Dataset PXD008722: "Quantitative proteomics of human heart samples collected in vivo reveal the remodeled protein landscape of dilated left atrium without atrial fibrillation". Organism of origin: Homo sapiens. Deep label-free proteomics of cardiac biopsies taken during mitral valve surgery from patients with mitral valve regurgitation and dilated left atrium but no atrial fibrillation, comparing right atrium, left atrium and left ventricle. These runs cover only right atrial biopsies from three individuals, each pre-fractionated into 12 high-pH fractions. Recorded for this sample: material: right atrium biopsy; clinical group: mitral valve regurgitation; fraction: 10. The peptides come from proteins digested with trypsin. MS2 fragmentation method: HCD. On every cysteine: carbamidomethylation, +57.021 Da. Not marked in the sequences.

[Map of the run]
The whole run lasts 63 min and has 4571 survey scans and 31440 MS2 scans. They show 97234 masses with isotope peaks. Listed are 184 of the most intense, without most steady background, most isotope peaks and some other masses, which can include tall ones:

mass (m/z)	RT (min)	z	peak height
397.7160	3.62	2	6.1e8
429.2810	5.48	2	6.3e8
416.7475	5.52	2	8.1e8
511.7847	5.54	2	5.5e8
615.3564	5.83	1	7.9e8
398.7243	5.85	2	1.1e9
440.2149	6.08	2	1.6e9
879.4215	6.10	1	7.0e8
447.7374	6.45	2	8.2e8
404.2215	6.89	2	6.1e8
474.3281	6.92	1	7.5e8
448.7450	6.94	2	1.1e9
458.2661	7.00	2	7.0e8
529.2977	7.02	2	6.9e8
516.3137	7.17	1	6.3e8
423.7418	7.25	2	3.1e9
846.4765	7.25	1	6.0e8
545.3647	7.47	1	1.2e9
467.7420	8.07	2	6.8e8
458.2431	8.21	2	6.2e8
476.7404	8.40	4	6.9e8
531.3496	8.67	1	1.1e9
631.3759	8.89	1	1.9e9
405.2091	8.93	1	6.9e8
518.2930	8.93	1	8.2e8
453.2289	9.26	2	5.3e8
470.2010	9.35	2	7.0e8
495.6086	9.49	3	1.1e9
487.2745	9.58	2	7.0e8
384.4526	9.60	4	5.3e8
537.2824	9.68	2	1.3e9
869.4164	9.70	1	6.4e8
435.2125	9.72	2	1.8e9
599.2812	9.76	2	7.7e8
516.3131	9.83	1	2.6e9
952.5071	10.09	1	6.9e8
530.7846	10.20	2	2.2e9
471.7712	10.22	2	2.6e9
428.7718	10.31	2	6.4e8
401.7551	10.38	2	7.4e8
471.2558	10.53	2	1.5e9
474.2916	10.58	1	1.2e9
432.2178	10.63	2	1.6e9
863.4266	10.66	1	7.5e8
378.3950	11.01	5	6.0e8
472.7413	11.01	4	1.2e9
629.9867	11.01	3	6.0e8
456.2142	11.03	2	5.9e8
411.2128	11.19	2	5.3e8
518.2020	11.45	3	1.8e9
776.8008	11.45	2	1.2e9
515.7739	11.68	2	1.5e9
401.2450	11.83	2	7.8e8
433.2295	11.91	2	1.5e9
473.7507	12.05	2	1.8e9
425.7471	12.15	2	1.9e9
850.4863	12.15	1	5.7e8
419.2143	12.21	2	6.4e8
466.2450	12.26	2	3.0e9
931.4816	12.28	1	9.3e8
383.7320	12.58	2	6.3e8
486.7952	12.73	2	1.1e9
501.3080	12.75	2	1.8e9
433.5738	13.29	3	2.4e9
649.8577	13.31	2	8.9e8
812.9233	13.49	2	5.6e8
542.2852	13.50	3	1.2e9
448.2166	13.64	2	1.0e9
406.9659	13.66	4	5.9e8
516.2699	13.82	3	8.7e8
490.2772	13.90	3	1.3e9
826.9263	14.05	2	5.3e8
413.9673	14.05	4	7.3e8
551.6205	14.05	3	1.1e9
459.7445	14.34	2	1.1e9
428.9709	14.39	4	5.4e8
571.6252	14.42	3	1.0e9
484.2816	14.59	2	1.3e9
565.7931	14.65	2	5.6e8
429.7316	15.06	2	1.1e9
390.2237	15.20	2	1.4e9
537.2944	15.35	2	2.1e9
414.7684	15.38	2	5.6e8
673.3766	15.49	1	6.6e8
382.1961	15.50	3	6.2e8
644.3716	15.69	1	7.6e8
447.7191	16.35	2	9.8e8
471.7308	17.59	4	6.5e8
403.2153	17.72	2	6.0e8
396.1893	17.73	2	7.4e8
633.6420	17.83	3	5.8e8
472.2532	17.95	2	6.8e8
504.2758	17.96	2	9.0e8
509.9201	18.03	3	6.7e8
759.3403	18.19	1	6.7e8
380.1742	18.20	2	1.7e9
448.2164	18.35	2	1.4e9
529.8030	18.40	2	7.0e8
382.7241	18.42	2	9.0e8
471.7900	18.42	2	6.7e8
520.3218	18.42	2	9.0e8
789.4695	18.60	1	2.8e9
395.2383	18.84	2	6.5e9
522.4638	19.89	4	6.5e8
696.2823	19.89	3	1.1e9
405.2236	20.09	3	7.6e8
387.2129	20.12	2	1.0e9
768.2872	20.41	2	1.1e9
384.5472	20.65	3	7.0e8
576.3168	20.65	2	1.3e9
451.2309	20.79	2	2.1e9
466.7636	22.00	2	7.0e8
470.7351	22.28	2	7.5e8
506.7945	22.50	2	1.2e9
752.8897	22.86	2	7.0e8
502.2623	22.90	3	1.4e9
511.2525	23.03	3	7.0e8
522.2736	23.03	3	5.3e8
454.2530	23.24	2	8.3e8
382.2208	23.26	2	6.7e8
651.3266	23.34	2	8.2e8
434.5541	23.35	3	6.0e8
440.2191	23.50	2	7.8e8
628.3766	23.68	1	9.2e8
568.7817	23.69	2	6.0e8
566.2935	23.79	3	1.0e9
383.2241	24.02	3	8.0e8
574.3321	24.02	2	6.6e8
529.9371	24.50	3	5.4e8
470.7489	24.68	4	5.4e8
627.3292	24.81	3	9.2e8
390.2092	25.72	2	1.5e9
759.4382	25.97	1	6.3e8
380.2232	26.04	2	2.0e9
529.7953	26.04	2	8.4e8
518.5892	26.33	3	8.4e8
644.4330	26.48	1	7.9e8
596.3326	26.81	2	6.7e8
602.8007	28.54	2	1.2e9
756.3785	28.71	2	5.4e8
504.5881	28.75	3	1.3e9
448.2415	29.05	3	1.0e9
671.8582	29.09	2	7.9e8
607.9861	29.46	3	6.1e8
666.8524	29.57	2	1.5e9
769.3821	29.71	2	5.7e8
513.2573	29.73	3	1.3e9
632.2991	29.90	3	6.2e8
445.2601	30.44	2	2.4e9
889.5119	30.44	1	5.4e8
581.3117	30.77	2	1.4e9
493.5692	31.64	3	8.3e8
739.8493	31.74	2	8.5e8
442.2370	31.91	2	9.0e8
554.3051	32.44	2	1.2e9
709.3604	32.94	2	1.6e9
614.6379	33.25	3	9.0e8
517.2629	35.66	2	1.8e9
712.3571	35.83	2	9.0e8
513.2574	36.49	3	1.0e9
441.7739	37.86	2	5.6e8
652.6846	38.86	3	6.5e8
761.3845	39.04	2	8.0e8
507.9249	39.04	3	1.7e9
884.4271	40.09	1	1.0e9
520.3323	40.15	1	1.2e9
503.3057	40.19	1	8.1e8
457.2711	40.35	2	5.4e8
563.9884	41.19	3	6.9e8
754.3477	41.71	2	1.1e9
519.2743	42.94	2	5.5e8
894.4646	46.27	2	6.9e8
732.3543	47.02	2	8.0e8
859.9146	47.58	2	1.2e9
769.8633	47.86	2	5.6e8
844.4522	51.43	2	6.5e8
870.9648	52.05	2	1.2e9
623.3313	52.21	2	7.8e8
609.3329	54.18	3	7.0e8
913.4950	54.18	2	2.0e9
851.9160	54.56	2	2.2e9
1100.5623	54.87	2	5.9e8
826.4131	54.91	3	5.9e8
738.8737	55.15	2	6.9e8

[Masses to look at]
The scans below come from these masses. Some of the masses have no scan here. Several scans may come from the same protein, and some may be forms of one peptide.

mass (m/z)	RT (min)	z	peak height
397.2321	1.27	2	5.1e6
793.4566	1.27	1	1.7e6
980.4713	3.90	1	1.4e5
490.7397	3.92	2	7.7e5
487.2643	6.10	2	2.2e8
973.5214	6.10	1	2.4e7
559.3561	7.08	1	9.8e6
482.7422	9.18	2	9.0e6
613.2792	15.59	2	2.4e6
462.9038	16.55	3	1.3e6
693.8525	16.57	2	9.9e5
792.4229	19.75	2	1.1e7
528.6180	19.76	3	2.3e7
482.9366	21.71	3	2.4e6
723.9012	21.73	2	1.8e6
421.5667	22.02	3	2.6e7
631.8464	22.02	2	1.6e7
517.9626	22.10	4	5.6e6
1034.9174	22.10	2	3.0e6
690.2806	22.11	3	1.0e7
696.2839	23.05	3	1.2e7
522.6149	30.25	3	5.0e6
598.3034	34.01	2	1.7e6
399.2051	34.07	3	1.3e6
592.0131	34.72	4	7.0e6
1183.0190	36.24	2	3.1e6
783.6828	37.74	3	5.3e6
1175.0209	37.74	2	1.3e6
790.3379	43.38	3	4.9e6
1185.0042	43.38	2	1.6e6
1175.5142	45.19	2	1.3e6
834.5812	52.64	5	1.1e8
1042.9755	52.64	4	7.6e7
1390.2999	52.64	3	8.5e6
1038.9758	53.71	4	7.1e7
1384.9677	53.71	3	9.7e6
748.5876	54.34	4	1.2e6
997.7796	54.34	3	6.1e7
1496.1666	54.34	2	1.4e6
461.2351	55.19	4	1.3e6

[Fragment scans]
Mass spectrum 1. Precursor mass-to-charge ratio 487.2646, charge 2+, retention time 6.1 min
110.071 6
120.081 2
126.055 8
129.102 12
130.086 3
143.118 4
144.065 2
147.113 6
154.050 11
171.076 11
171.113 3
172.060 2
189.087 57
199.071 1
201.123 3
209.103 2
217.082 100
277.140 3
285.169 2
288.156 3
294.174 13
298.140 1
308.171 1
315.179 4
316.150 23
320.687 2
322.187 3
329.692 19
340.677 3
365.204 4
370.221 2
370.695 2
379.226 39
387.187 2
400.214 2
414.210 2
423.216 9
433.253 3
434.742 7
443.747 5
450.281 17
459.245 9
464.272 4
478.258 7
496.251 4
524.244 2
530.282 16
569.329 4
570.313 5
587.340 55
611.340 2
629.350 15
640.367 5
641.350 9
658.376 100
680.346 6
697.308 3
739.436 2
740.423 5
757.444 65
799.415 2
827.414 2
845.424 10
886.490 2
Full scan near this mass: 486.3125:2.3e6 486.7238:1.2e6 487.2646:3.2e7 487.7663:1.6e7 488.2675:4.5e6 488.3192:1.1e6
Best candidate: SEVAHRFK
Confidence: 99%
Competing matches: -
Protein: Albumin (ALB, P02768)
Assignments:
110.071 → Imm-H
120.081 → Imm-F
129.102 → y1-H2O
130.086 → y1-NH3
143.118 → internal VA-CO
147.113 → y1
171.113 → internal VA
189.087 → a2
199.071 → b2-H2O
209.103 → internal AH
217.082 → b2
288.156 → a3
294.174 → y4++
298.140 → b3-H2O
308.171 → internal VAH
316.150 → b3
329.692 → y5++
340.677 → b6++
365.204 → internal AHR
379.226 → y6++
387.187 → b4
414.210 → b7++
433.253 → y3-NH3
434.742 → y7-H2O++
443.747 → y7++
450.281 → y3
464.272 → internal VAHR
478.258 → precursor-H2O++
496.251 → a5
524.244 → b5
569.329 → y4-H2O
570.313 → y4-NH3
587.340 → y4
641.350 → y5-NH3
658.376 → y5
680.346 → b6
740.423 → y6-NH3
757.444 → y6
799.415 → a7
827.414 → b7
886.490 → y7

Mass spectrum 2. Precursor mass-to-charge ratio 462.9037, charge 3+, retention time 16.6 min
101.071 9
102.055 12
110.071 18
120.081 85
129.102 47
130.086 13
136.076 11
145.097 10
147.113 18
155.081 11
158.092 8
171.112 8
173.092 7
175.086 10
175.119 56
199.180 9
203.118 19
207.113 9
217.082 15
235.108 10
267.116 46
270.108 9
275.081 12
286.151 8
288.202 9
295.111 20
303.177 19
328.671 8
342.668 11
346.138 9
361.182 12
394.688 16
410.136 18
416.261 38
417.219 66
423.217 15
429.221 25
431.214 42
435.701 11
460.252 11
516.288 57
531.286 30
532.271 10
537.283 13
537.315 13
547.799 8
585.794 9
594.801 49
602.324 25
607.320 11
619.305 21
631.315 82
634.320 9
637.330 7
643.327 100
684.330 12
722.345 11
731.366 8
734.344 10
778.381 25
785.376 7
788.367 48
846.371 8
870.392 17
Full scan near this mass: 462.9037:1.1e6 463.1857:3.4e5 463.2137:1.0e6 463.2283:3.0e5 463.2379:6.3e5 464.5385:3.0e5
Best candidate: TPDRVSEADIQR
Confidence: 99%
Competing matches: -
Protein: Neuroendocrine protein 7B2 (SCG5, P05408)
Assignments:
101.071 → Imm-Q
102.055 → Imm-E
158.092 → y1-NH3
171.112 → a2
175.119 → y1
286.151 → y2-NH3
303.177 → y2
328.671 → b6++
416.261 → y3
429.221 → y11+++
531.286 → y4
537.283 → y9++
585.794 → y10-H2O++
594.801 → y10++
602.324 → y5
634.320 → y11-H2O++
643.327 → y11++
684.330 → internal PDRVSE
731.366 → y6
785.376 → b7

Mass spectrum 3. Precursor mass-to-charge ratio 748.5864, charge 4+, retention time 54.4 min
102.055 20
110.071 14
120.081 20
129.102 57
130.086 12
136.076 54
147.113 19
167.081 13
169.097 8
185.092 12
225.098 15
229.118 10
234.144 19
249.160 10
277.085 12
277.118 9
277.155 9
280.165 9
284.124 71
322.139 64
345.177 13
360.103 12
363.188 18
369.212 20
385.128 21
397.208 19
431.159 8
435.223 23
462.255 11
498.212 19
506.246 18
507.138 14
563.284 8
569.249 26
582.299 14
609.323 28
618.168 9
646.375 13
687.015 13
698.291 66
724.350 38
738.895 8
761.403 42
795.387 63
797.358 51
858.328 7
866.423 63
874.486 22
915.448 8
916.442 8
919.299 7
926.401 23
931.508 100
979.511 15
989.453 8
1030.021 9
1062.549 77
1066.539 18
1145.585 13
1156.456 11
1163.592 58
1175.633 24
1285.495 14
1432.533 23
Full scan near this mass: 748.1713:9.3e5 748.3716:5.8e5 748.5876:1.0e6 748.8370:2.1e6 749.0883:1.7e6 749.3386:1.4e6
Best candidate: SHCIAEVEN(deam)DEM(ox)PADLPSLAADFVESK
Confidence: 95%
Competing matches: -
Protein: Albumin (ALB, P02768)
Assignments:
102.055 → Imm-E
110.071 → Imm-H
120.081 → Imm-F
129.102 → y1-H2O
130.086 → y1-NH3
147.113 → y1
167.081 → internal PS-H2O
169.097 → internal PA
185.092 → internal PS
225.098 → b2
229.118 → internal EV
234.144 → y2
277.085 → internal EM(ox)
284.124 → internal PAD
345.177 → y3-H2O
360.103 → internal EN(deam)D
363.188 → y3
369.212 → internal PSLA
385.128 → b3
397.208 → internal PADL
431.159 → internal M(ox)PAD
462.255 → y4
498.212 → b4
507.138 → internal N(deam)DEM(ox)
569.249 → b5
582.299 → y11++
609.323 → y5
698.291 → b6
724.350 → y6
795.387 → y7
797.358 → b7
858.328 → b15++
866.423 → y8
926.401 → b8
979.511 → y9
1066.539 → y10
1145.585 → y11-H2O
1156.456 → b10
1163.592 → y11
1285.495 → b11
1432.533 → b12

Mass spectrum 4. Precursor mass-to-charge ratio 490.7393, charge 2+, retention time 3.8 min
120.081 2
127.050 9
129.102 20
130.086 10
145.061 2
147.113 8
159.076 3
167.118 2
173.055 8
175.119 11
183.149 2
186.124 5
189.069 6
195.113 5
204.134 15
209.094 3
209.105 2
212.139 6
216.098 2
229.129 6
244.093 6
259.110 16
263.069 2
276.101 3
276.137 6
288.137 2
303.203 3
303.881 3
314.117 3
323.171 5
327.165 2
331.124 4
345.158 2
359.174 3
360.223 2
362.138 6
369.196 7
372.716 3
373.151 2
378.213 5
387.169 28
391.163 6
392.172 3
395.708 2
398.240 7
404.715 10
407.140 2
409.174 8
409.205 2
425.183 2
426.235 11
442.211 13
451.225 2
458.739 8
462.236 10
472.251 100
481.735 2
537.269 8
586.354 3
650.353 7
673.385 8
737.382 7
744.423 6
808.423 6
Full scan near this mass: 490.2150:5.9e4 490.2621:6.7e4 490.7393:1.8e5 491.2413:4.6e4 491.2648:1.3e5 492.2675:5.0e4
Best candidate: GDASLKM(ox)DK
Confidence: 99%
Competing matches: -
Protein: Leukocyte surface antigen CD47 (CD47, Q08722)
Assignments:
129.102 → y1-H2O
130.086 → y1-NH3
145.061 → a2
147.113 → y1
173.055 → b2
216.098 → a3
244.093 → b3
331.124 → b4
369.196 → y6++
372.716 → y7-CH4SO++
391.163 → y3-H2O
395.708 → y7-H2O++
404.715 → y7++
409.174 → y3
458.739 → precursor-CH4SO++
481.735 → precursor-H2O++
537.269 → y4
586.354 → y5-CH4SO
650.353 → y5
673.385 → y6-CH4SO
737.382 → y6
744.423 → y7-CH4SO
808.423 → y7

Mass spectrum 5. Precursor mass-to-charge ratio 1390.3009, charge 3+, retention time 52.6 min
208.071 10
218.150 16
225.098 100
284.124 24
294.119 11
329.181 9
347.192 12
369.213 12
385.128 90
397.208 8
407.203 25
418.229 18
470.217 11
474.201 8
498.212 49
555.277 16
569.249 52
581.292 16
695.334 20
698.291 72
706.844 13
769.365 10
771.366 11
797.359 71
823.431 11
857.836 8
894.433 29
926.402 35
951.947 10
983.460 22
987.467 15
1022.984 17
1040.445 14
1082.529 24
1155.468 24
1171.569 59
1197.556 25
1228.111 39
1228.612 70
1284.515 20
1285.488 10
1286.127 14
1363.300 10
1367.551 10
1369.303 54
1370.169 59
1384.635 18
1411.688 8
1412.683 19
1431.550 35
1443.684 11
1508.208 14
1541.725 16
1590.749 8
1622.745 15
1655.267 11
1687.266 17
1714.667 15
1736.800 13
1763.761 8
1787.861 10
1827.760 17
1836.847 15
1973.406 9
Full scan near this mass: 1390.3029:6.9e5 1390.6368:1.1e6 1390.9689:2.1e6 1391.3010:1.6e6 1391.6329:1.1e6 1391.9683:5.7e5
Against scan 3, the neutral mass is about 1177.56 Da heavier. The peaks in common include scan 3's b2, b3, b4, b5, b6, b7 and b8.
Best candidate: SHCIAEVENDEM(ox)PADLPSLAADFVESKDVCKNYAEAK
Confidence: 99%
Competing matches: -
Protein: Albumin (ALB, P02768)
Assignments:
218.150 → y2
225.098 → b2
284.124 → internal PAD
329.181 → y3-H2O
347.192 → y3
369.213 → internal PSLA
385.128 → b3
397.208 → internal PADL
418.229 → y4
470.217 → a4
474.201 → internal CIAE
498.212 → b4
555.277 → internal PSLAAD
569.249 → b5
581.292 → y5
695.334 → y6
698.291 → b6
706.844 → y12++
769.365 → a7
771.366 → y13++
797.359 → b7
823.431 → y7
857.836 → b15++
894.433 → y15++
926.402 → b8
951.947 → y16++
983.460 → y8
987.467 → y17++
1022.984 → y18++
1040.445 → b9
1082.529 → y9
1155.468 → b10
1171.569 → y21++
1197.556 → y10
1228.111 → y22++
1228.612 → y22++ isotope
1284.515 → b11
1367.551 → b12-CH4SO
1412.683 → y12
1431.550 → b12
1541.725 → y13
1714.667 → b15
1763.761 → b16-CH4SO
1787.861 → y15
1827.760 → b16

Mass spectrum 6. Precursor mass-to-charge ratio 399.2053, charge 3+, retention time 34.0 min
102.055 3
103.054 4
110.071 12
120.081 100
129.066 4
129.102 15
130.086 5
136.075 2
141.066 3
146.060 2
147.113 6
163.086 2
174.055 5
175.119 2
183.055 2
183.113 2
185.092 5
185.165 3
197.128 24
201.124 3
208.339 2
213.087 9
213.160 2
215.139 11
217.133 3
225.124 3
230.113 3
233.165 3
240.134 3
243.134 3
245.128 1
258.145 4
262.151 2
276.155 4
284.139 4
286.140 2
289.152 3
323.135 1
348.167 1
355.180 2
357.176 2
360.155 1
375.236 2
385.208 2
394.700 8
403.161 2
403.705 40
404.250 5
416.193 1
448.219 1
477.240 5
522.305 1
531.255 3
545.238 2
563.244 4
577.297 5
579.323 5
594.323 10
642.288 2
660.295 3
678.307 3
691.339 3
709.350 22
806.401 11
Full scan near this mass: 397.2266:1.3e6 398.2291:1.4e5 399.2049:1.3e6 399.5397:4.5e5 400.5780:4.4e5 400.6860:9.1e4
Best candidate: ELFPDW(kyn)KEK
Confidence: 90%
Competing matches: -
Protein: Electron transfer flavoprotein-ubiquinone oxidoreductase, mitochondrial (ETFDH, Q16134)
Assignments:
102.055 → a1
120.081 → Imm-F
129.102 → y1-H2O
130.086 → y1-NH3
147.113 → y1
185.092 → internal PD-CO
213.087 → internal PD
215.139 → a2
217.133 → internal FP-CO
225.124 → b2-H2O
243.134 → b2
245.128 → internal FP
258.145 → y2-H2O
276.155 → y2
289.152 → y4-NH3++
355.180 → y5++
360.155 → internal FPD
394.700 → y6-H2O++
403.161 → internal PDW(kyn)
403.705 → y6++
404.250 → y3
448.219 → internal W(kyn)KE
477.240 → y7++
531.255 → internal PDW(kyn)K
563.244 → internal DW(kyn)KE
577.297 → y4-NH3
594.323 → y4
660.295 → internal PDW(kyn)KE
691.339 → y5-H2O
709.350 → y5
806.401 → y6

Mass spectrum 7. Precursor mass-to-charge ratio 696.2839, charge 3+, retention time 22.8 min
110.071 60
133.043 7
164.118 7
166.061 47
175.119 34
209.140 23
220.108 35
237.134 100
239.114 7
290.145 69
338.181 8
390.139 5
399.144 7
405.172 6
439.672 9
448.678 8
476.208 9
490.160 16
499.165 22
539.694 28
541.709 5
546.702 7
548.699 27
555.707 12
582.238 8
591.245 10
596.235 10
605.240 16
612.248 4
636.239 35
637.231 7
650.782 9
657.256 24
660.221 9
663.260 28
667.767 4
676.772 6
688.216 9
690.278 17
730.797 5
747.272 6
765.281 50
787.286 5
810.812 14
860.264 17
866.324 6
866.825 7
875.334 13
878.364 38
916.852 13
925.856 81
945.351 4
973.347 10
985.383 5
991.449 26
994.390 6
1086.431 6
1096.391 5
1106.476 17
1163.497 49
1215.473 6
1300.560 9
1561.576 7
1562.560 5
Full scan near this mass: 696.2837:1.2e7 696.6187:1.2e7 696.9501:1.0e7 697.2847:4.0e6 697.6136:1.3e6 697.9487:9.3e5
Best candidate: VHTECCHGDLLECADDR
Confidence: 99%
Competing matches: -
Protein: Albumin (ALB, P02768)
Assignments:
110.071 → Imm-H
133.043 → Imm-C(cam)
175.119 → y1
209.140 → a2
237.134 → b2
239.114 → internal HT
290.145 → y2
338.181 → b3
405.172 → y3
476.208 → y4
539.694 → b9-H2O++
548.699 → b9++
596.235 → b10-H2O++
605.240 → b10++
636.239 → y5
650.782 → y11++
663.260 → y16+++
690.278 → precursor-H2O+++
730.797 → y12++
747.272 → y6-H2O
765.281 → y6
787.286 → b6
810.812 → y13++
866.324 → y14-H2O++
866.825 → y14-NH3++
875.334 → y14++
878.364 → y7
916.852 → y15-H2O++
925.856 → y15++
985.383 → y16-H2O++
991.449 → y8
994.390 → y16++
1096.391 → b9
1106.476 → y9
1163.497 → y10
1300.560 → y11

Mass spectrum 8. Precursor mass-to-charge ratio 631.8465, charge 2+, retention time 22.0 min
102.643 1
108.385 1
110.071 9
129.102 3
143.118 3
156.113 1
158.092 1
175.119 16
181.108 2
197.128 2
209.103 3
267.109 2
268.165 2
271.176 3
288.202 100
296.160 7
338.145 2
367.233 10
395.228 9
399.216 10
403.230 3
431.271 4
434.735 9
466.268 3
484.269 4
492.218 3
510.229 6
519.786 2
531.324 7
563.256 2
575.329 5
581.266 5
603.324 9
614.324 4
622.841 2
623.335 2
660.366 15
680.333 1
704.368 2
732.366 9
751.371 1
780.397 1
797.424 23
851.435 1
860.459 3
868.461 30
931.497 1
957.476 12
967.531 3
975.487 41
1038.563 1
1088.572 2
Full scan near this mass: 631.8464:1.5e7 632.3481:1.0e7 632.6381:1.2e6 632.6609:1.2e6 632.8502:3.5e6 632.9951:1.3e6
Best candidate: (pyro)-QLAVAHEKDIR
Confidence: 99%
Competing matches: -
Protein: Electron transfer flavoprotein-ubiquinone oxidoreductase, mitochondrial (ETFDH, Q16134)
Assignments:
110.071 → Imm-H
158.092 → y1-NH3
175.119 → y1
181.108 → internal AH-CO
197.128 → a2
209.103 → internal AH
267.109 → internal HE
268.165 → a3
271.176 → y2-NH3
288.202 → y2
296.160 → b3
338.145 → internal AHE
367.233 → a4
395.228 → b4
399.216 → y6++
403.230 → y3
434.735 → y7++
466.268 → b5
484.269 → y8++
510.229 → internal HEKD
519.786 → y9++
531.324 → y4
575.329 → a6
603.324 → b6
622.841 → precursor-H2O++
623.335 → precursor-NH3++
660.366 → y5
704.368 → a7
732.366 → b7
780.397 → y6-NH3
797.424 → y6
851.435 → y7-NH3
860.459 → b8
868.461 → y7
957.476 → b9-H2O
967.531 → y8
975.487 → b9
1038.563 → y9
1088.572 → b10

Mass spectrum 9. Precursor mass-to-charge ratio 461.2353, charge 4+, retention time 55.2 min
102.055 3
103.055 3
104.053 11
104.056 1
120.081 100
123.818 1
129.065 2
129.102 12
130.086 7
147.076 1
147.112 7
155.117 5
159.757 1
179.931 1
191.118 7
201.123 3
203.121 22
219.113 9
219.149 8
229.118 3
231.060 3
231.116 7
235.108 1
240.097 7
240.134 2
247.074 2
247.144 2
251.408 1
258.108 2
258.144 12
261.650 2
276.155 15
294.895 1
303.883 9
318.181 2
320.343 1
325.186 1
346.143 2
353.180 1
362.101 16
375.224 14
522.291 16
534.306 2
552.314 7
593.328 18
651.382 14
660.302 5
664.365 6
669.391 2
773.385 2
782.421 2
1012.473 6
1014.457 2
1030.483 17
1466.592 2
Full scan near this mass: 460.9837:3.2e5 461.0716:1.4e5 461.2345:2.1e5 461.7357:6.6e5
Best candidate: EQLKAVMDDFAAFVEK with an M+1 precursor
Confidence: 99%
Competing matches: -
Protein: Albumin (ALB, P02768)
Assignments:
102.055 → a1
104.053 → Imm-M
120.081 → Imm-F
129.102 → y1-H2O
130.086 → y1-NH3
147.112 → y1
191.118 → internal FA-CO
201.123 → internal VE-CO
203.121 → internal VM-CO
219.113 → internal FA
219.149 → internal FV-CO
229.118 → internal VE
231.060 → internal DD
231.116 → internal VM
240.097 → b2-H2O
247.074 → internal MD
247.144 → internal FV
258.108 → b2
258.144 → y2-H2O
261.650 → y4++
276.155 → y2
318.181 → internal AFV
346.143 → internal VMD
353.180 → b3-H2O
362.101 → internal MDD
375.224 → y3
522.291 → y4
552.314 → b5-H2O
593.328 → y5
651.382 → b6-H2O
664.365 → y6
669.391 → b6
782.421 → b7-H2O
1012.473 → b9-H2O
1030.483 → b9

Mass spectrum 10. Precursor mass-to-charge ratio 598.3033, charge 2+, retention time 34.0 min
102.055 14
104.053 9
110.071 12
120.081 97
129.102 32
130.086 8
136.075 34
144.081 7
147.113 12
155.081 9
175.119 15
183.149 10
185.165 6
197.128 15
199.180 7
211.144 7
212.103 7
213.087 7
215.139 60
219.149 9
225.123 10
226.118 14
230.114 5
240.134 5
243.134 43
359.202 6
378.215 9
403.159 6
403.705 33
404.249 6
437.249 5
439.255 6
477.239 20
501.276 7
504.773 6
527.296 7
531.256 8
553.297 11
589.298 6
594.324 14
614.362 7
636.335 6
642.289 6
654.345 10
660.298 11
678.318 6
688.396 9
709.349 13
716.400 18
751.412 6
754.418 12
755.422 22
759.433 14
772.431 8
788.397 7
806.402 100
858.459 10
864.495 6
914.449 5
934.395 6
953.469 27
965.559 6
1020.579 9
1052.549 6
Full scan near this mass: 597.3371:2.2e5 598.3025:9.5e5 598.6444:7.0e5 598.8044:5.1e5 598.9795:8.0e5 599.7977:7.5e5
Same neutral mass as scan 6, at another charge and at about the same time. The peaks in common include that scan's b2, y1, y3, y4, y5, y6, y6++ and y7++.
Best candidate: ELFPDW(kyn)KEK
Confidence: 90%
Competing matches: -
Protein: Electron transfer flavoprotein-ubiquinone oxidoreductase, mitochondrial (ETFDH, Q16134)
Assignments:
102.055 → a1
120.081 → Imm-F
129.102 → y1-H2O
130.086 → y1-NH3
147.113 → y1
213.087 → internal PD
215.139 → a2
225.123 → b2-H2O
243.134 → b2
403.159 → internal PDW(kyn)
403.705 → y6++
404.249 → y3
477.239 → y7++
531.256 → internal PDW(kyn)K
589.298 → precursor-H2O++
594.324 → y4
660.298 → internal PDW(kyn)KE
709.349 → y5
788.397 → y6-H2O
806.402 → y6
953.469 → y7

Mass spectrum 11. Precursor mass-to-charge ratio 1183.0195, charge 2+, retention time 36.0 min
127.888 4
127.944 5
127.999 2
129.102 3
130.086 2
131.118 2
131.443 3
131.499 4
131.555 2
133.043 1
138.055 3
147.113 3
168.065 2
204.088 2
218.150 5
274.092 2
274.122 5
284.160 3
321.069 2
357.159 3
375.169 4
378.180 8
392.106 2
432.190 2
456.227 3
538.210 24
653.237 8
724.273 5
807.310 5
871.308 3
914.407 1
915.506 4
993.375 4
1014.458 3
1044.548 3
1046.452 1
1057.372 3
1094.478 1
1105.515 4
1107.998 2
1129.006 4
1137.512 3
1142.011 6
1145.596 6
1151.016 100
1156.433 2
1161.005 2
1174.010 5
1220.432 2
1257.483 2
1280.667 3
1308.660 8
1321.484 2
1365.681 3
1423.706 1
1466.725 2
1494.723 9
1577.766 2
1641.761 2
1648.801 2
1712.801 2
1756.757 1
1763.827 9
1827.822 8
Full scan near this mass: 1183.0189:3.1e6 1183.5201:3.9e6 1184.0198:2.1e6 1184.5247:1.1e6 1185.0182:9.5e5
Best candidate: LCTVATLRETYGEM(ox)ADCCAK
Confidence: 99%
Competing matches: -
Protein: Albumin (ALB, P02768)
Assignments:
129.102 → y1-H2O
130.086 → y1-NH3
133.043 → Imm-C(cam)
147.113 → y1
218.150 → y2
274.122 → b2
357.159 → b3-H2O
375.169 → b3
378.180 → y3
392.106 → internal CCA
432.190 → internal CTVA
456.227 → b4-H2O
538.210 → y4
653.237 → y5
724.273 → y6
807.310 → y7-CH4SO
871.308 → y7
914.407 → b16++
915.506 → b8
993.375 → y9-CH4SO
1014.458 → y18-CH4SO++
1044.548 → b9
1046.452 → y18++
1057.372 → y9
1145.596 → b10
1151.016 → precursor-CH4SO++
1156.433 → y10-CH4SO
1174.010 → precursor-H2O++
1220.432 → y10
1257.483 → y11-CH4SO
1280.667 → a11
1308.660 → b11
1321.484 → y11
1365.681 → b12
1466.725 → a13
1494.723 → b13
1577.766 → b14-CH4SO
1641.761 → b14
1648.801 → b15-CH4SO
1712.801 → b15
1756.757 → y15-CH4SO
1763.827 → b16-CH4SO
1827.822 → b16

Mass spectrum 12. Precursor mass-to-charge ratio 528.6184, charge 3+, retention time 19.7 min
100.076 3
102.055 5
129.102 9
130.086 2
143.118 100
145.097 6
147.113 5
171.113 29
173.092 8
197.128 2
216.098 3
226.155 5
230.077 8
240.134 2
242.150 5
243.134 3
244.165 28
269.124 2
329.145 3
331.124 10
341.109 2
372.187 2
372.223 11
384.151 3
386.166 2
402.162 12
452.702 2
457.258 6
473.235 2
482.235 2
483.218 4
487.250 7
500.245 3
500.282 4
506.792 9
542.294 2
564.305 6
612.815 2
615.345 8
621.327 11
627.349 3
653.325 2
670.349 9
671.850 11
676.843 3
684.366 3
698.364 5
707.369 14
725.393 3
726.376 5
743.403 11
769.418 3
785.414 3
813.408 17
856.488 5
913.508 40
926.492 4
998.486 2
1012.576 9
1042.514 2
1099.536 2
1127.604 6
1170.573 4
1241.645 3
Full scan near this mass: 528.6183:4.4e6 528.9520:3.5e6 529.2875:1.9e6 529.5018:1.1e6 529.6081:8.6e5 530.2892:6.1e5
Best candidate: GIATNDVGIQKDGAPK
Confidence: 99%
Competing matches: -
Protein: Electron transfer flavoprotein-ubiquinone oxidoreductase, mitochondrial (ETFDH, Q16134)
Assignments:
129.102 → y1-H2O
130.086 → y1-NH3
143.118 → a2
145.097 → internal AT-CO
147.113 → y1
171.113 → b2
173.092 → internal AT
216.098 → internal TN
226.155 → y2-H2O
230.077 → internal ND
242.150 → b3
244.165 → y2
329.145 → internal NDV
331.124 → internal TND
372.187 → internal QKD
372.223 → y4
386.166 → internal NDVG
402.162 → internal ATND
457.258 → y9++
487.250 → y5
506.792 → y10++
564.305 → y11++
612.815 → y12-NH3++
615.345 → y6
621.327 → y12++
653.325 → b7-H2O
671.850 → y13++
698.364 → y14-H2O++
707.369 → y14++
725.393 → y7-H2O
726.376 → y7-NH3
743.403 → y7
856.488 → y8
913.508 → y9
1012.576 → y10
1127.604 → y11
1241.645 → y12

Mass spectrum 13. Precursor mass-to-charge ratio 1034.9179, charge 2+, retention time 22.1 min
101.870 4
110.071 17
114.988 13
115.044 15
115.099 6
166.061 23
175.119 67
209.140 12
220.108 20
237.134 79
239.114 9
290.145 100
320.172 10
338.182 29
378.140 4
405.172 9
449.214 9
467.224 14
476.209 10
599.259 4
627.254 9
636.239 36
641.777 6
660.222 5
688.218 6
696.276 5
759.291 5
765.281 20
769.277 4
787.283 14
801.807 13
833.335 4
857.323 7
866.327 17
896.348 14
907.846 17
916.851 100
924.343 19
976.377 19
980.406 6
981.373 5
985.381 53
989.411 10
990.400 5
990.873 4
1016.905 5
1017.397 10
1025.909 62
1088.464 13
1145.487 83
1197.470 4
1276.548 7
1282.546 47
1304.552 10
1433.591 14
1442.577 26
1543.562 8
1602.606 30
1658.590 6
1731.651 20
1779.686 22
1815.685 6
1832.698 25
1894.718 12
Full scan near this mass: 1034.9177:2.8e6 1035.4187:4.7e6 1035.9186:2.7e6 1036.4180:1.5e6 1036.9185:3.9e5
Against scan 7, this peptide measures about 18.01 Da lighter. Recurring here: that scan's b3, b6, y1, y2, y3, y4, y5 and y6. Moved by the same mass, divided by the ion's charge: that scan's y9 to 1088.464, y10 to 1145.487, y11 to 1282.546, y11++ to 641.777, y13++ to 801.807.
Best candidate: VHTECCHGD(-h2o)LLECADDR
Confidence: 85%
Competing matches: -
Protein: Albumin (ALB, P02768)
Assignments:
110.071 → Imm-H
175.119 → y1
209.140 → a2
237.134 → b2
239.114 → internal HT
290.145 → y2
320.172 → b3-H2O
338.182 → b3
405.172 → y3
449.214 → b4-H2O
467.224 → b4
476.209 → y4
599.259 → a5
627.254 → b5
636.239 → y5
641.777 → y11++
759.291 → a6
765.281 → y6
769.277 → b6-H2O
787.283 → b6
801.807 → y13++
857.323 → y14-H2O++
866.327 → y14++
896.348 → a7
907.846 → y15-H2O++
916.851 → y15++
924.343 → b7
976.377 → y16-H2O++
981.373 → b8
985.381 → y16++
1025.909 → precursor-H2O++
1088.464 → y9
1145.487 → y10
1276.548 → a11
1282.546 → y11
1304.552 → b11
1433.591 → b12
1442.577 → y12
1602.606 → y13
1731.651 → y14
1779.686 → b15
1815.685 → y15-NH3
1832.698 → y15
1894.718 → b16

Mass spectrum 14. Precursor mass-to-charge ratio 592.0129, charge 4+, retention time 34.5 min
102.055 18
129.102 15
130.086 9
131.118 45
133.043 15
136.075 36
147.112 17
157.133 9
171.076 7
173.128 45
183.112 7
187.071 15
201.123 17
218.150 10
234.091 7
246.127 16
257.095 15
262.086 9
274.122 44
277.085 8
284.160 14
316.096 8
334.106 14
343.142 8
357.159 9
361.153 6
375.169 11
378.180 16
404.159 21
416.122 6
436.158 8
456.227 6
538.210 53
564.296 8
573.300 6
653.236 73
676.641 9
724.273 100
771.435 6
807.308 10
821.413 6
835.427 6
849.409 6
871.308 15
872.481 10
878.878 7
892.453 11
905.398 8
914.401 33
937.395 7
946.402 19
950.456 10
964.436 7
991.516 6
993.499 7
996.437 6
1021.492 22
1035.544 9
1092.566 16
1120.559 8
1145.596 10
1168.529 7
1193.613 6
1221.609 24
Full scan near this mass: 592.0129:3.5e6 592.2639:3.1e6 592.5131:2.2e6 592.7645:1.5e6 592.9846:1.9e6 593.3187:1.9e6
The same neutral mass as scan 11, at another charge. The peaks in common include scan 11's b10, y1, y2, y3, y4, y5, y6 and y7.
Best candidate: LCTVATLRETYGEM(ox)ADCCAK
Confidence: 99%
Competing matches: -
Protein: Albumin (ALB, P02768)
Assignments:
102.055 → Imm-E
129.102 → y1-H2O
130.086 → y1-NH3
133.043 → Imm-C(cam)
136.075 → Imm-Y
147.112 → y1
187.071 → internal GE
201.123 → y2-NH3
218.150 → y2
234.091 → internal CT-CO
246.127 → a2
262.086 → internal CT
274.122 → b2
277.085 → internal EM(ox)
316.096 → internal GEM(ox)-H2O
334.106 → internal GEM(ox)
357.159 → b3-H2O
361.153 → y3-NH3
375.169 → b3
378.180 → y3
404.159 → y7-CH4SO++
436.158 → y7++
456.227 → b4-H2O
538.210 → y4
564.296 → b10-H2O++
573.300 → b10++
653.236 → y5
724.273 → y6
807.308 → y7-CH4SO
871.308 → y7
914.401 → y16-CH4SO++
937.395 → y16-H2O++
946.402 → y16++
1145.596 → b10

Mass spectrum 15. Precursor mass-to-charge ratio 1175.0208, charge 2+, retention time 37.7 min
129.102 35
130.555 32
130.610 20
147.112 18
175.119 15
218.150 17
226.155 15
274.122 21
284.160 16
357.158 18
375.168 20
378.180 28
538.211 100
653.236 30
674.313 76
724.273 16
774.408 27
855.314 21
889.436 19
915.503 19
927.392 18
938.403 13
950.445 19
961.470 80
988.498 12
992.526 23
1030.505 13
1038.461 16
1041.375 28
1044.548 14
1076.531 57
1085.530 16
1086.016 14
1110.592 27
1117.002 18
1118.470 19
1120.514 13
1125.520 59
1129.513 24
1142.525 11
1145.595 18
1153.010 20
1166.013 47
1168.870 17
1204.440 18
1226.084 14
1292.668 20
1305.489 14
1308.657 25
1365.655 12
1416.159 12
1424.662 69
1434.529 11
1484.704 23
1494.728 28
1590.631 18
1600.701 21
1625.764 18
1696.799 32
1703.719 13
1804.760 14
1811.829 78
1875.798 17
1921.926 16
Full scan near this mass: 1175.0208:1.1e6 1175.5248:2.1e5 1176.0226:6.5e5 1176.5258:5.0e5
Against scan 14, the neutral mass is about 16.00 Da lighter. Shared peaks include scan 14's b3, b10, y1, y2, y3, y4, y5 and y6. Shifted by that mass, divided by the ion's charge: that scan's y7 to 855.314, y16++ to 938.403.
Best candidate: LCTVATLRETYGEMADCCAK
Confidence: 99%
Competing matches: -
Protein: Albumin (ALB, P02768)
Assignments:
129.102 → y1-H2O
147.112 → y1
218.150 → y2
274.122 → b2
357.158 → b3-H2O
375.168 → b3
378.180 → y3
538.211 → y4
653.236 → y5
724.273 → y6
855.314 → y7
915.503 → b8
938.403 → y16++
1038.461 → y18++
1041.375 → y9
1044.548 → b9
1118.470 → y19++
1145.595 → b10
1166.013 → precursor-H2O++
1204.440 → y10
1305.489 → y11
1308.657 → b11
1434.529 → y12
1494.728 → b13
1590.631 → y13
1625.764 → b14
1696.799 → b15
1703.719 → y14
1804.760 → y15
1811.829 → b16
1875.798 → y16

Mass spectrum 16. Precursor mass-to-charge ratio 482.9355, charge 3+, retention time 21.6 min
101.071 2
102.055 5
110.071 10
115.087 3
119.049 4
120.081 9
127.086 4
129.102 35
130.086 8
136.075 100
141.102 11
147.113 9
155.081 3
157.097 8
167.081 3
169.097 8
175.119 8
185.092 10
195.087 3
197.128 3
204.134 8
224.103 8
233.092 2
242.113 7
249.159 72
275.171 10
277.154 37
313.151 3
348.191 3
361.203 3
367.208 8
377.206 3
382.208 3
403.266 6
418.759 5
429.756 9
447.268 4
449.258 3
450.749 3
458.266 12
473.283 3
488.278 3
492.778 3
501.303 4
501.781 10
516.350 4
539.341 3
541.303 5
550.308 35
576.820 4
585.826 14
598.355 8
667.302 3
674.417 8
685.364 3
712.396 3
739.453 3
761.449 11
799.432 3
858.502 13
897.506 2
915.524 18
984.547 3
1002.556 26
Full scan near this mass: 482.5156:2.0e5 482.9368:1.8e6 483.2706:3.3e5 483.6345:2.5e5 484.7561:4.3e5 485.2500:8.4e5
Best candidate: YLAPSGPSGTLKAGK
Confidence: 99%
Competing matches: -
Protein: Fascin (FSCN1, Q16658)
Assignments:
127.086 → internal GP-CO
129.102 → y1-H2O
130.086 → y1-NH3
136.075 → Imm-Y
141.102 → internal AP-CO
147.113 → y1
155.081 → internal GP
157.097 → internal PS-CO
167.081 → internal PS-H2O
169.097 → internal AP
185.092 → internal PS
204.134 → y2
224.103 → internal PSG-H2O
242.113 → internal PSG
249.159 → a2
275.171 → y3
277.154 → b2
313.151 → internal APSG
348.191 → b3
367.208 → y12+++
403.266 → y4
429.756 → y9++
449.258 → y10-H2O++
458.266 → y10++
492.778 → y11-H2O++
501.781 → y11++
516.350 → y5
541.303 → y12-H2O++
550.308 → y12++
576.820 → y13-H2O++
585.826 → y13++
674.417 → y7
761.449 → y8
858.502 → y9
897.506 → y10-H2O
915.524 → y10
984.547 → y11-H2O
1002.556 → y11

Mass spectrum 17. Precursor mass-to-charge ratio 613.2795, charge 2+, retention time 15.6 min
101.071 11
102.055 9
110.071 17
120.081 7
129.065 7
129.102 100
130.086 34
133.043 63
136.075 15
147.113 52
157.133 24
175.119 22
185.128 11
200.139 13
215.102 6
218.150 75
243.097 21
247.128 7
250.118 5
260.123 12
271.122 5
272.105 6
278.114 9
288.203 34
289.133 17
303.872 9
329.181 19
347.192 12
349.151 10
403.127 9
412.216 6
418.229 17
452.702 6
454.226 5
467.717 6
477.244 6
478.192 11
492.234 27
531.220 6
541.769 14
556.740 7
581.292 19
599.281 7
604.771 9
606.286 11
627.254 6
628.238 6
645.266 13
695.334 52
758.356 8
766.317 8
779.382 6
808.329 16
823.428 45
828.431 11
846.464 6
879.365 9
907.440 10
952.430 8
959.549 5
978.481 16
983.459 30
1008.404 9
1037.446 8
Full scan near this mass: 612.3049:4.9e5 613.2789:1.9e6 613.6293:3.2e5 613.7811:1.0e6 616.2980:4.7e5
Relative to scan 5, the neutral mass is about 2943.34 Da lighter. Recurring here: that scan's y2, y3, y4, y5, y6, y7 and y8.
Best candidate: (fo)-DVCKNYAEAK
Confidence: 90%
Competing matches: -
Protein: Albumin (ALB, P02768)
Assignments:
102.055 → Imm-E
129.102 → y1-H2O
130.086 → y1-NH3
133.043 → Imm-C(cam)
136.075 → Imm-Y
147.113 → y1
200.139 → y2-H2O
215.102 → a2
218.150 → y2
243.097 → b2
250.118 → internal NY-CO
278.114 → internal NY
289.133 → internal CK
329.181 → y3-H2O
347.192 → y3
349.151 → internal NYA
403.127 → b3
412.216 → y7++
418.229 → y4
477.244 → internal KNYA
478.192 → internal NYAE
492.234 → y8++
531.220 → b4
541.769 → y9++
581.292 → y5
604.771 → precursor-NH3++
627.254 → b5-H2O
628.238 → b5-NH3
645.266 → b5
695.334 → y6
808.329 → b6
823.428 → y7
879.365 → b7
983.459 → y8
1008.404 → b8

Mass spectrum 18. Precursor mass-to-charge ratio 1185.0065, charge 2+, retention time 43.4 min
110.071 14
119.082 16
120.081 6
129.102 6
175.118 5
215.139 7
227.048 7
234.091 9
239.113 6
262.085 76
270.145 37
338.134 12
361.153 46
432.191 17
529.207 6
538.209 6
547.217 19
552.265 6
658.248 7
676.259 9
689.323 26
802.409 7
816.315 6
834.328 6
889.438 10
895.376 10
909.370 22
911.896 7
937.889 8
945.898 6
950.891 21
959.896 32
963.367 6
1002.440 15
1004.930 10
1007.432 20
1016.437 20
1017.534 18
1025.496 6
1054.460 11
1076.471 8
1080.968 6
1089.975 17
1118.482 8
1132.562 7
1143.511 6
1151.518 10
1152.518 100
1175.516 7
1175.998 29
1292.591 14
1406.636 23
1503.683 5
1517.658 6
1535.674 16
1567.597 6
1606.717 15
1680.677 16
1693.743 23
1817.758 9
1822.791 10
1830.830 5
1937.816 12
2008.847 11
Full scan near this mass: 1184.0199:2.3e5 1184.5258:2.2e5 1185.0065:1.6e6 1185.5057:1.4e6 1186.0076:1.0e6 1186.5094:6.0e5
Best candidate: TCVADESAENCDKSLHTLFGD
Confidence: 99%
Competing matches: -
Protein: Albumin (ALB, P02768)
Assignments:
110.071 → Imm-H
120.081 → Imm-F
215.139 → internal TL
234.091 → a2
239.113 → internal HT
262.085 → b2
338.134 → y3
361.153 → b3
432.191 → b4
529.207 → b5-H2O
547.217 → b5
552.265 → y5
658.248 → b6-H2O
676.259 → b6
689.323 → y6
802.409 → y7
816.315 → b8-H2O
834.328 → b8
889.438 → y8
909.370 → b16++
911.896 → y16++
950.891 → b17-H2O++
959.896 → b17++
963.367 → b9
1004.930 → y18++
1007.432 → b18-H2O++
1016.437 → b18++
1017.534 → y9
1054.460 → y19++
1080.968 → b19-H2O++
1089.975 → b19++
1118.482 → b20++
1132.562 → y10
1175.998 → precursor-H2O++
1292.591 → y11
1406.636 → y12
1517.658 → y13-H2O
1535.674 → y13
1567.597 → b14
1606.717 → y14
1680.677 → b15
1693.743 → y15
1822.791 → y16
1937.816 → y17
2008.847 → y18

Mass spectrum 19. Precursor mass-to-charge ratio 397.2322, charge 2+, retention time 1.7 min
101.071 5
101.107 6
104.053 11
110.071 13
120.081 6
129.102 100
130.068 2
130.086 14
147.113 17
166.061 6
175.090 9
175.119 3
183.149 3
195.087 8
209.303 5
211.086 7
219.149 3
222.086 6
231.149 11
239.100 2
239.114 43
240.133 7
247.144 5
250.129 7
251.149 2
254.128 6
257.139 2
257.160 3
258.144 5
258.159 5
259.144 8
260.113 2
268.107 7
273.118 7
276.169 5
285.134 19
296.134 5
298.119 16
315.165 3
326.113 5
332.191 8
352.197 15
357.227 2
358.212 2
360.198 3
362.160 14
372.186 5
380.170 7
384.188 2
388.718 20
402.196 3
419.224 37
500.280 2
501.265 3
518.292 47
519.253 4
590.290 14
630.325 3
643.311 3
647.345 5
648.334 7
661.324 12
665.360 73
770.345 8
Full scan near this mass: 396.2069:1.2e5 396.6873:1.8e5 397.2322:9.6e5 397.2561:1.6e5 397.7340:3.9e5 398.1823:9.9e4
Best candidate: KFVSGQK
Confidence: 99%
Competing matches: -
Protein: Cytochrome b-c1 complex subunit 2, mitochondrial (UQCRC2, P22695)
Assignments:
101.071 → Imm-Q
101.107 → a1
120.081 → Imm-F
129.102 → y1-H2O
130.086 → y1-NH3
147.113 → y1
219.149 → internal FV-CO
247.144 → internal FV
257.160 → y2-H2O
258.144 → y2-NH3
258.159 → b2-H2O
259.144 → b2-NH3
273.118 → internal SGQ
276.169 → b2
315.165 → y3-NH3
332.191 → y3
357.227 → b3-H2O
358.212 → b3-NH3
372.186 → internal VSGQ
388.718 → precursor-NH3++
402.196 → y4-NH3
419.224 → y4
500.280 → y5-H2O
501.265 → y5-NH3
518.292 → y5
630.325 → b6-NH3
647.345 → b6
648.334 → y6-NH3
665.360 → y6

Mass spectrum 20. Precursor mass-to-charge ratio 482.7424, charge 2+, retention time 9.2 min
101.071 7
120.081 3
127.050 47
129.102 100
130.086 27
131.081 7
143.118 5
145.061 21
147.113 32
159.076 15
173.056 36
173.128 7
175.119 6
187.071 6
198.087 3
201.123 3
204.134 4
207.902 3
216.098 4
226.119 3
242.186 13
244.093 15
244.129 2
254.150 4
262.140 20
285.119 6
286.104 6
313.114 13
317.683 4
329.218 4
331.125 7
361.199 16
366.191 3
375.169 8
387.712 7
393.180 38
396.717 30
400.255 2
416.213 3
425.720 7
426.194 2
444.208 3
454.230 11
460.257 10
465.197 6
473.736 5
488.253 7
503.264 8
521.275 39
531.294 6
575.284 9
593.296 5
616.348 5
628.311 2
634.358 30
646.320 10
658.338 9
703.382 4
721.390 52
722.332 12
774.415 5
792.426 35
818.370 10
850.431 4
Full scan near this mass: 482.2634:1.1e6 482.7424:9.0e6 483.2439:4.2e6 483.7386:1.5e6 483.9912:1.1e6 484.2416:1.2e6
Against scan 4, this peptide measures about 15.99 Da lighter. The peaks in common include that scan's b2, b3, b4 and y1. Shifted by that mass, divided by the ion's charge: that scan's y3 to 393.180, y4 to 521.275, y5 to 634.358, y6 to 721.390, y6++ to 361.199.
Best candidate: GDASLKMDK
Confidence: 99%
Competing matches: -
Protein: Leukocyte surface antigen CD47 (CD47, Q08722)
Assignments:
129.102 → y1-H2O
130.086 → y1-NH3
131.081 → internal AS-CO
145.061 → a2
147.113 → y1
159.076 → internal AS
173.056 → b2
173.128 → internal SL-CO
187.071 → internal DA
201.123 → internal SL
216.098 → a3
242.186 → internal LK
244.093 → b3
244.129 → y2-H2O
262.140 → y2
313.114 → b4-H2O
317.683 → y5++
329.218 → internal SLK
331.125 → b4
361.199 → y6++
375.169 → y3-H2O
387.712 → y7-H2O++
393.180 → y3
396.717 → y7++
400.255 → internal ASLK
416.213 → a5
426.194 → b5-H2O
444.208 → b5
454.230 → y8++
460.257 → internal SLKM
473.736 → precursor-H2O++
488.253 → internal LKMD
503.264 → y4-H2O
521.275 → y4
616.348 → y5-H2O
634.358 → y5
703.382 → y6-H2O
721.390 → y6
774.415 → y7-H2O
792.426 → y7
818.370 → b8

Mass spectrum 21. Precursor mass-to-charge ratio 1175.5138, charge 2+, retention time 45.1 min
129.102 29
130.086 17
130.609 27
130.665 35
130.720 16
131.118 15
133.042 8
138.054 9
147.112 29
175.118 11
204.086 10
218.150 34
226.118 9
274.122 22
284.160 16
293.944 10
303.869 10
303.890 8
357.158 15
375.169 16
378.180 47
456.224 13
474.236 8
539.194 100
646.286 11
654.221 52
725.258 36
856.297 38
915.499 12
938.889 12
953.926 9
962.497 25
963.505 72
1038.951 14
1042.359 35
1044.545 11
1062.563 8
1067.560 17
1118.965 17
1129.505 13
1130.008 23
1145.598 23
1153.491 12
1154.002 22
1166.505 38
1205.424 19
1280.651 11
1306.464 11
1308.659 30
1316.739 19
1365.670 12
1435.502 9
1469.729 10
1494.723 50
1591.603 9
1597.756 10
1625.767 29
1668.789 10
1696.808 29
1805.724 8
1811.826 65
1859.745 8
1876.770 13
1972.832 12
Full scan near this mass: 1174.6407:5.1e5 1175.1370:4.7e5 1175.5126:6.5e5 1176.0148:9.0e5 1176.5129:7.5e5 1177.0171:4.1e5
Best candidate: no confident match

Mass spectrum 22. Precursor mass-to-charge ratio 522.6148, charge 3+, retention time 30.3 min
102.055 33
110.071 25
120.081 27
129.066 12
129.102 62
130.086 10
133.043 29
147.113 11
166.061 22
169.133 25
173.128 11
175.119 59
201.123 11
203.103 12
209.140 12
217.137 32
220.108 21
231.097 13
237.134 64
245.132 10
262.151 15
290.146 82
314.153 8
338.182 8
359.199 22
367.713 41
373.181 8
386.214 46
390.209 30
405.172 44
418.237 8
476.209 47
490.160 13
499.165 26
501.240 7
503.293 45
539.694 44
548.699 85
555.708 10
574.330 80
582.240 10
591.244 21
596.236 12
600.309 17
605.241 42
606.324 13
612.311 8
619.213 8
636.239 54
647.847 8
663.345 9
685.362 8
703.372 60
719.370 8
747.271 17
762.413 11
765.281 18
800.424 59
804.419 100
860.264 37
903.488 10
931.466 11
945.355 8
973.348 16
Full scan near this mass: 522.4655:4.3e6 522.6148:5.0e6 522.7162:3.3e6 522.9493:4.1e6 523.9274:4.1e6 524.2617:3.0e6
Best candidate: KSGKDFVTEALQSR
Confidence: 99%
Competing matches: -
Protein: Phosphomevalonate kinase (PMVK, Q15126)
Assignments:
102.055 → Imm-E
120.081 → Imm-F
175.119 → y1
262.151 → y2
373.181 → y3-NH3
390.209 → y3
503.293 → y4
574.330 → y5
663.345 → b6
685.362 → y6-H2O
703.372 → y6
719.370 → y13++
762.413 → b7
804.419 → y7
903.488 → y8
Probably co-isolated: VHTECCHGDLLECADDR, charge 4, m/z 522.46; its peaks: b2 237.134, y2 290.146, b3 338.182, y3 405.172, y4 476.209, y5 636.239, y6 765.281

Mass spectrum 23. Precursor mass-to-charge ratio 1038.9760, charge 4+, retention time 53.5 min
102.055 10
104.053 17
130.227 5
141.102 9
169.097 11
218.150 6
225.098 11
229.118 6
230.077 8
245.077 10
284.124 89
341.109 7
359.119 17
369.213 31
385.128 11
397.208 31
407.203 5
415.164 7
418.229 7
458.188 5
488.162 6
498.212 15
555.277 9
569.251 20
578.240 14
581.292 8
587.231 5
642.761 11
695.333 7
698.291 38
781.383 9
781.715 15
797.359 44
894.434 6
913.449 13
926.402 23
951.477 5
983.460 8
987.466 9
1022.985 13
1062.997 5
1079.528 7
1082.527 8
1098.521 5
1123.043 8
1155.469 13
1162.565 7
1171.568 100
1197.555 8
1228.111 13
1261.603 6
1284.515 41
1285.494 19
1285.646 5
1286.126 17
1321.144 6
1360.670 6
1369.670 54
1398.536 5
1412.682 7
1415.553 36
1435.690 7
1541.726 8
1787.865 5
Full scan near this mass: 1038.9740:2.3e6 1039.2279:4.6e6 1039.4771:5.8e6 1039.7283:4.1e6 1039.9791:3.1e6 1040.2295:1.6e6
Relative to scan 5, the neutral mass is about 16.01 Da lighter. The peaks in common include scan 5's y12, y13, y15, y15++, y17++, y18++, y21++ and y22++. Moved by the same mass: that scan's b12 to 1415.553.
Best candidate: SHCIAEVENDEMPADLPSLAADFVESKDVCKNYAEAK
Confidence: 99%
Competing matches: -
Protein: Albumin (ALB, P02768)
Assignments:
102.055 → Imm-E
104.053 → Imm-M
141.102 → internal PA-CO
169.097 → internal PA
218.150 → y2
225.098 → b2
229.118 → internal EV
230.077 → internal ND
245.077 → internal DE
284.124 → internal PAD
341.109 → internal END-H2O
359.119 → internal END
369.213 → internal PSLA
385.128 → b3
397.208 → internal PADL
415.164 → internal MPAD
418.229 → y4
458.188 → internal VEND
488.162 → internal ENDE
498.212 → b4
555.277 → internal PSLAAD
569.251 → b5
578.240 → b10++
581.292 → y5
642.761 → b11++
695.333 → y6
698.291 → b6
781.383 → y21+++
781.715 → y21+++ isotope
797.359 → b7
894.434 → y15++
913.449 → y25+++
926.402 → b8
983.460 → y8
987.466 → y17++
1022.985 → y18++
1079.528 → y19++
1082.527 → y9
1123.043 → y20++
1155.469 → b10
1162.565 → y21-H2O++
1171.568 → y21++
1197.555 → y10
1228.111 → y22++
1284.515 → b11
1321.144 → y24++
1360.670 → y25-H2O++
1369.670 → y25++
1398.536 → b12-NH3
1412.682 → y12
1415.553 → b12
1541.726 → y13
1787.865 → y15

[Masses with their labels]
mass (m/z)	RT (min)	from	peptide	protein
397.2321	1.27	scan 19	KFVSGQK	UQCRC2
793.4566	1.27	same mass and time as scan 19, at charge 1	KFVSGQK	UQCRC2
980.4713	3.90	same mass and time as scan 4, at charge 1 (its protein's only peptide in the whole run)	GDASLKM(ox)DK	CD47 (rests on one peptide)
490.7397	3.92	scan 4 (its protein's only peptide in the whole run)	GDASLKM(ox)DK	CD47 (rests on one peptide)
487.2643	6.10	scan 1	SEVAHRFK	ALB
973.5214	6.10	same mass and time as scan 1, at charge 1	SEVAHRFK	ALB
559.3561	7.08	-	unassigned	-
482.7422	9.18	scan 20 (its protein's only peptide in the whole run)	GDASLKMDK	CD47 (rests on one peptide)
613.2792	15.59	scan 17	(fo)-DVCKNYAEAK	ALB
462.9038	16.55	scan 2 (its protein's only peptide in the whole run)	TPDRVSEADIQR	SCG5 (rests on one peptide)
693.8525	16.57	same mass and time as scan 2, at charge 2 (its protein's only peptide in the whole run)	TPDRVSEADIQR	SCG5 (rests on one peptide)
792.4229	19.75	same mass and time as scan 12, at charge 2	GIATNDVGIQKDGAPK	ETFDH
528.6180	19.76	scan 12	GIATNDVGIQKDGAPK	ETFDH
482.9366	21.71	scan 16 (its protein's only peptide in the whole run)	YLAPSGPSGTLKAGK	FSCN1 (rests on one peptide)
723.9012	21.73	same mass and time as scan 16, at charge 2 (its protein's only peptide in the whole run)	YLAPSGPSGTLKAGK	FSCN1 (rests on one peptide)
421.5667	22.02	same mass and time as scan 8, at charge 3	(pyro)-QLAVAHEKDIR	ETFDH
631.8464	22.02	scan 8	(pyro)-QLAVAHEKDIR	ETFDH
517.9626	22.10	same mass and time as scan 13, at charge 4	VHTECCHGD(-h2o)LLECADDR	ALB
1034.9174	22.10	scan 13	VHTECCHGD(-h2o)LLECADDR	ALB
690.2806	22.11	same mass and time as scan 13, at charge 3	VHTECCHGD(-h2o)LLECADDR	ALB
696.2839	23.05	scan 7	VHTECCHGDLLECADDR	ALB
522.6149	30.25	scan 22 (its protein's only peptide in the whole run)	KSGKDFVTEALQSR	PMVK (rests on one peptide)
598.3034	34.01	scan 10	ELFPDW(kyn)KEK	ETFDH
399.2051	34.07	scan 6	ELFPDW(kyn)KEK	ETFDH
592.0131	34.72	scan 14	LCTVATLRETYGEM(ox)ADCCAK	ALB
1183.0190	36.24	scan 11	LCTVATLRETYGEM(ox)ADCCAK	ALB
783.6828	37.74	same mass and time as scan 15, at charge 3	LCTVATLRETYGEMADCCAK	ALB
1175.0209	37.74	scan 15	LCTVATLRETYGEMADCCAK	ALB
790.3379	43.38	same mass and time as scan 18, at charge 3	TCVADESAENCDKSLHTLFGD	ALB
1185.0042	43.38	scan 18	TCVADESAENCDKSLHTLFGD	ALB
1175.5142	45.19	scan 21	unassigned	-
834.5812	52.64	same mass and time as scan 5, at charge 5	SHCIAEVENDEM(ox)PADLPSLAADFVESKDVCKNYAEAK	ALB
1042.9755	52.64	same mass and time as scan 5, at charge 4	SHCIAEVENDEM(ox)PADLPSLAADFVESKDVCKNYAEAK	ALB
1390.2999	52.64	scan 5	SHCIAEVENDEM(ox)PADLPSLAADFVESKDVCKNYAEAK	ALB
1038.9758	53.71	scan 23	SHCIAEVENDEMPADLPSLAADFVESKDVCKNYAEAK	ALB
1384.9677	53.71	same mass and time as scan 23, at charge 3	SHCIAEVENDEMPADLPSLAADFVESKDVCKNYAEAK	ALB
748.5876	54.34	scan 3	SHCIAEVEN(deam)DEM(ox)PADLPSLAADFVESK	ALB
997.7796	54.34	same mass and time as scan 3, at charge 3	SHCIAEVEN(deam)DEM(ox)PADLPSLAADFVESK	ALB
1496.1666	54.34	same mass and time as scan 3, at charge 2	SHCIAEVEN(deam)DEM(ox)PADLPSLAADFVESK	ALB
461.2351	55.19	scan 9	EQLKAVMDDFAAFVEK with an M+1 precursor	ALB

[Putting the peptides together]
- Scans 1, 3, 5, 7, 9, 11, 13, 14, 15, 17, 18 and 23: 8 peptides of Albumin (ALB, P02768). These scans cover residues 29-36, 76-96, 98-117, 265-281, 311-347 and 566-581 of its 609 residues.
- Scans 6, 8, 10 and 12: 3 peptides of Electron transfer flavoprotein-ubiquinone oxidoreductase, mitochondrial (ETFDH, Q16134). These scans cover residues 89-99, 126-134 and 213-228 of its 617 residues.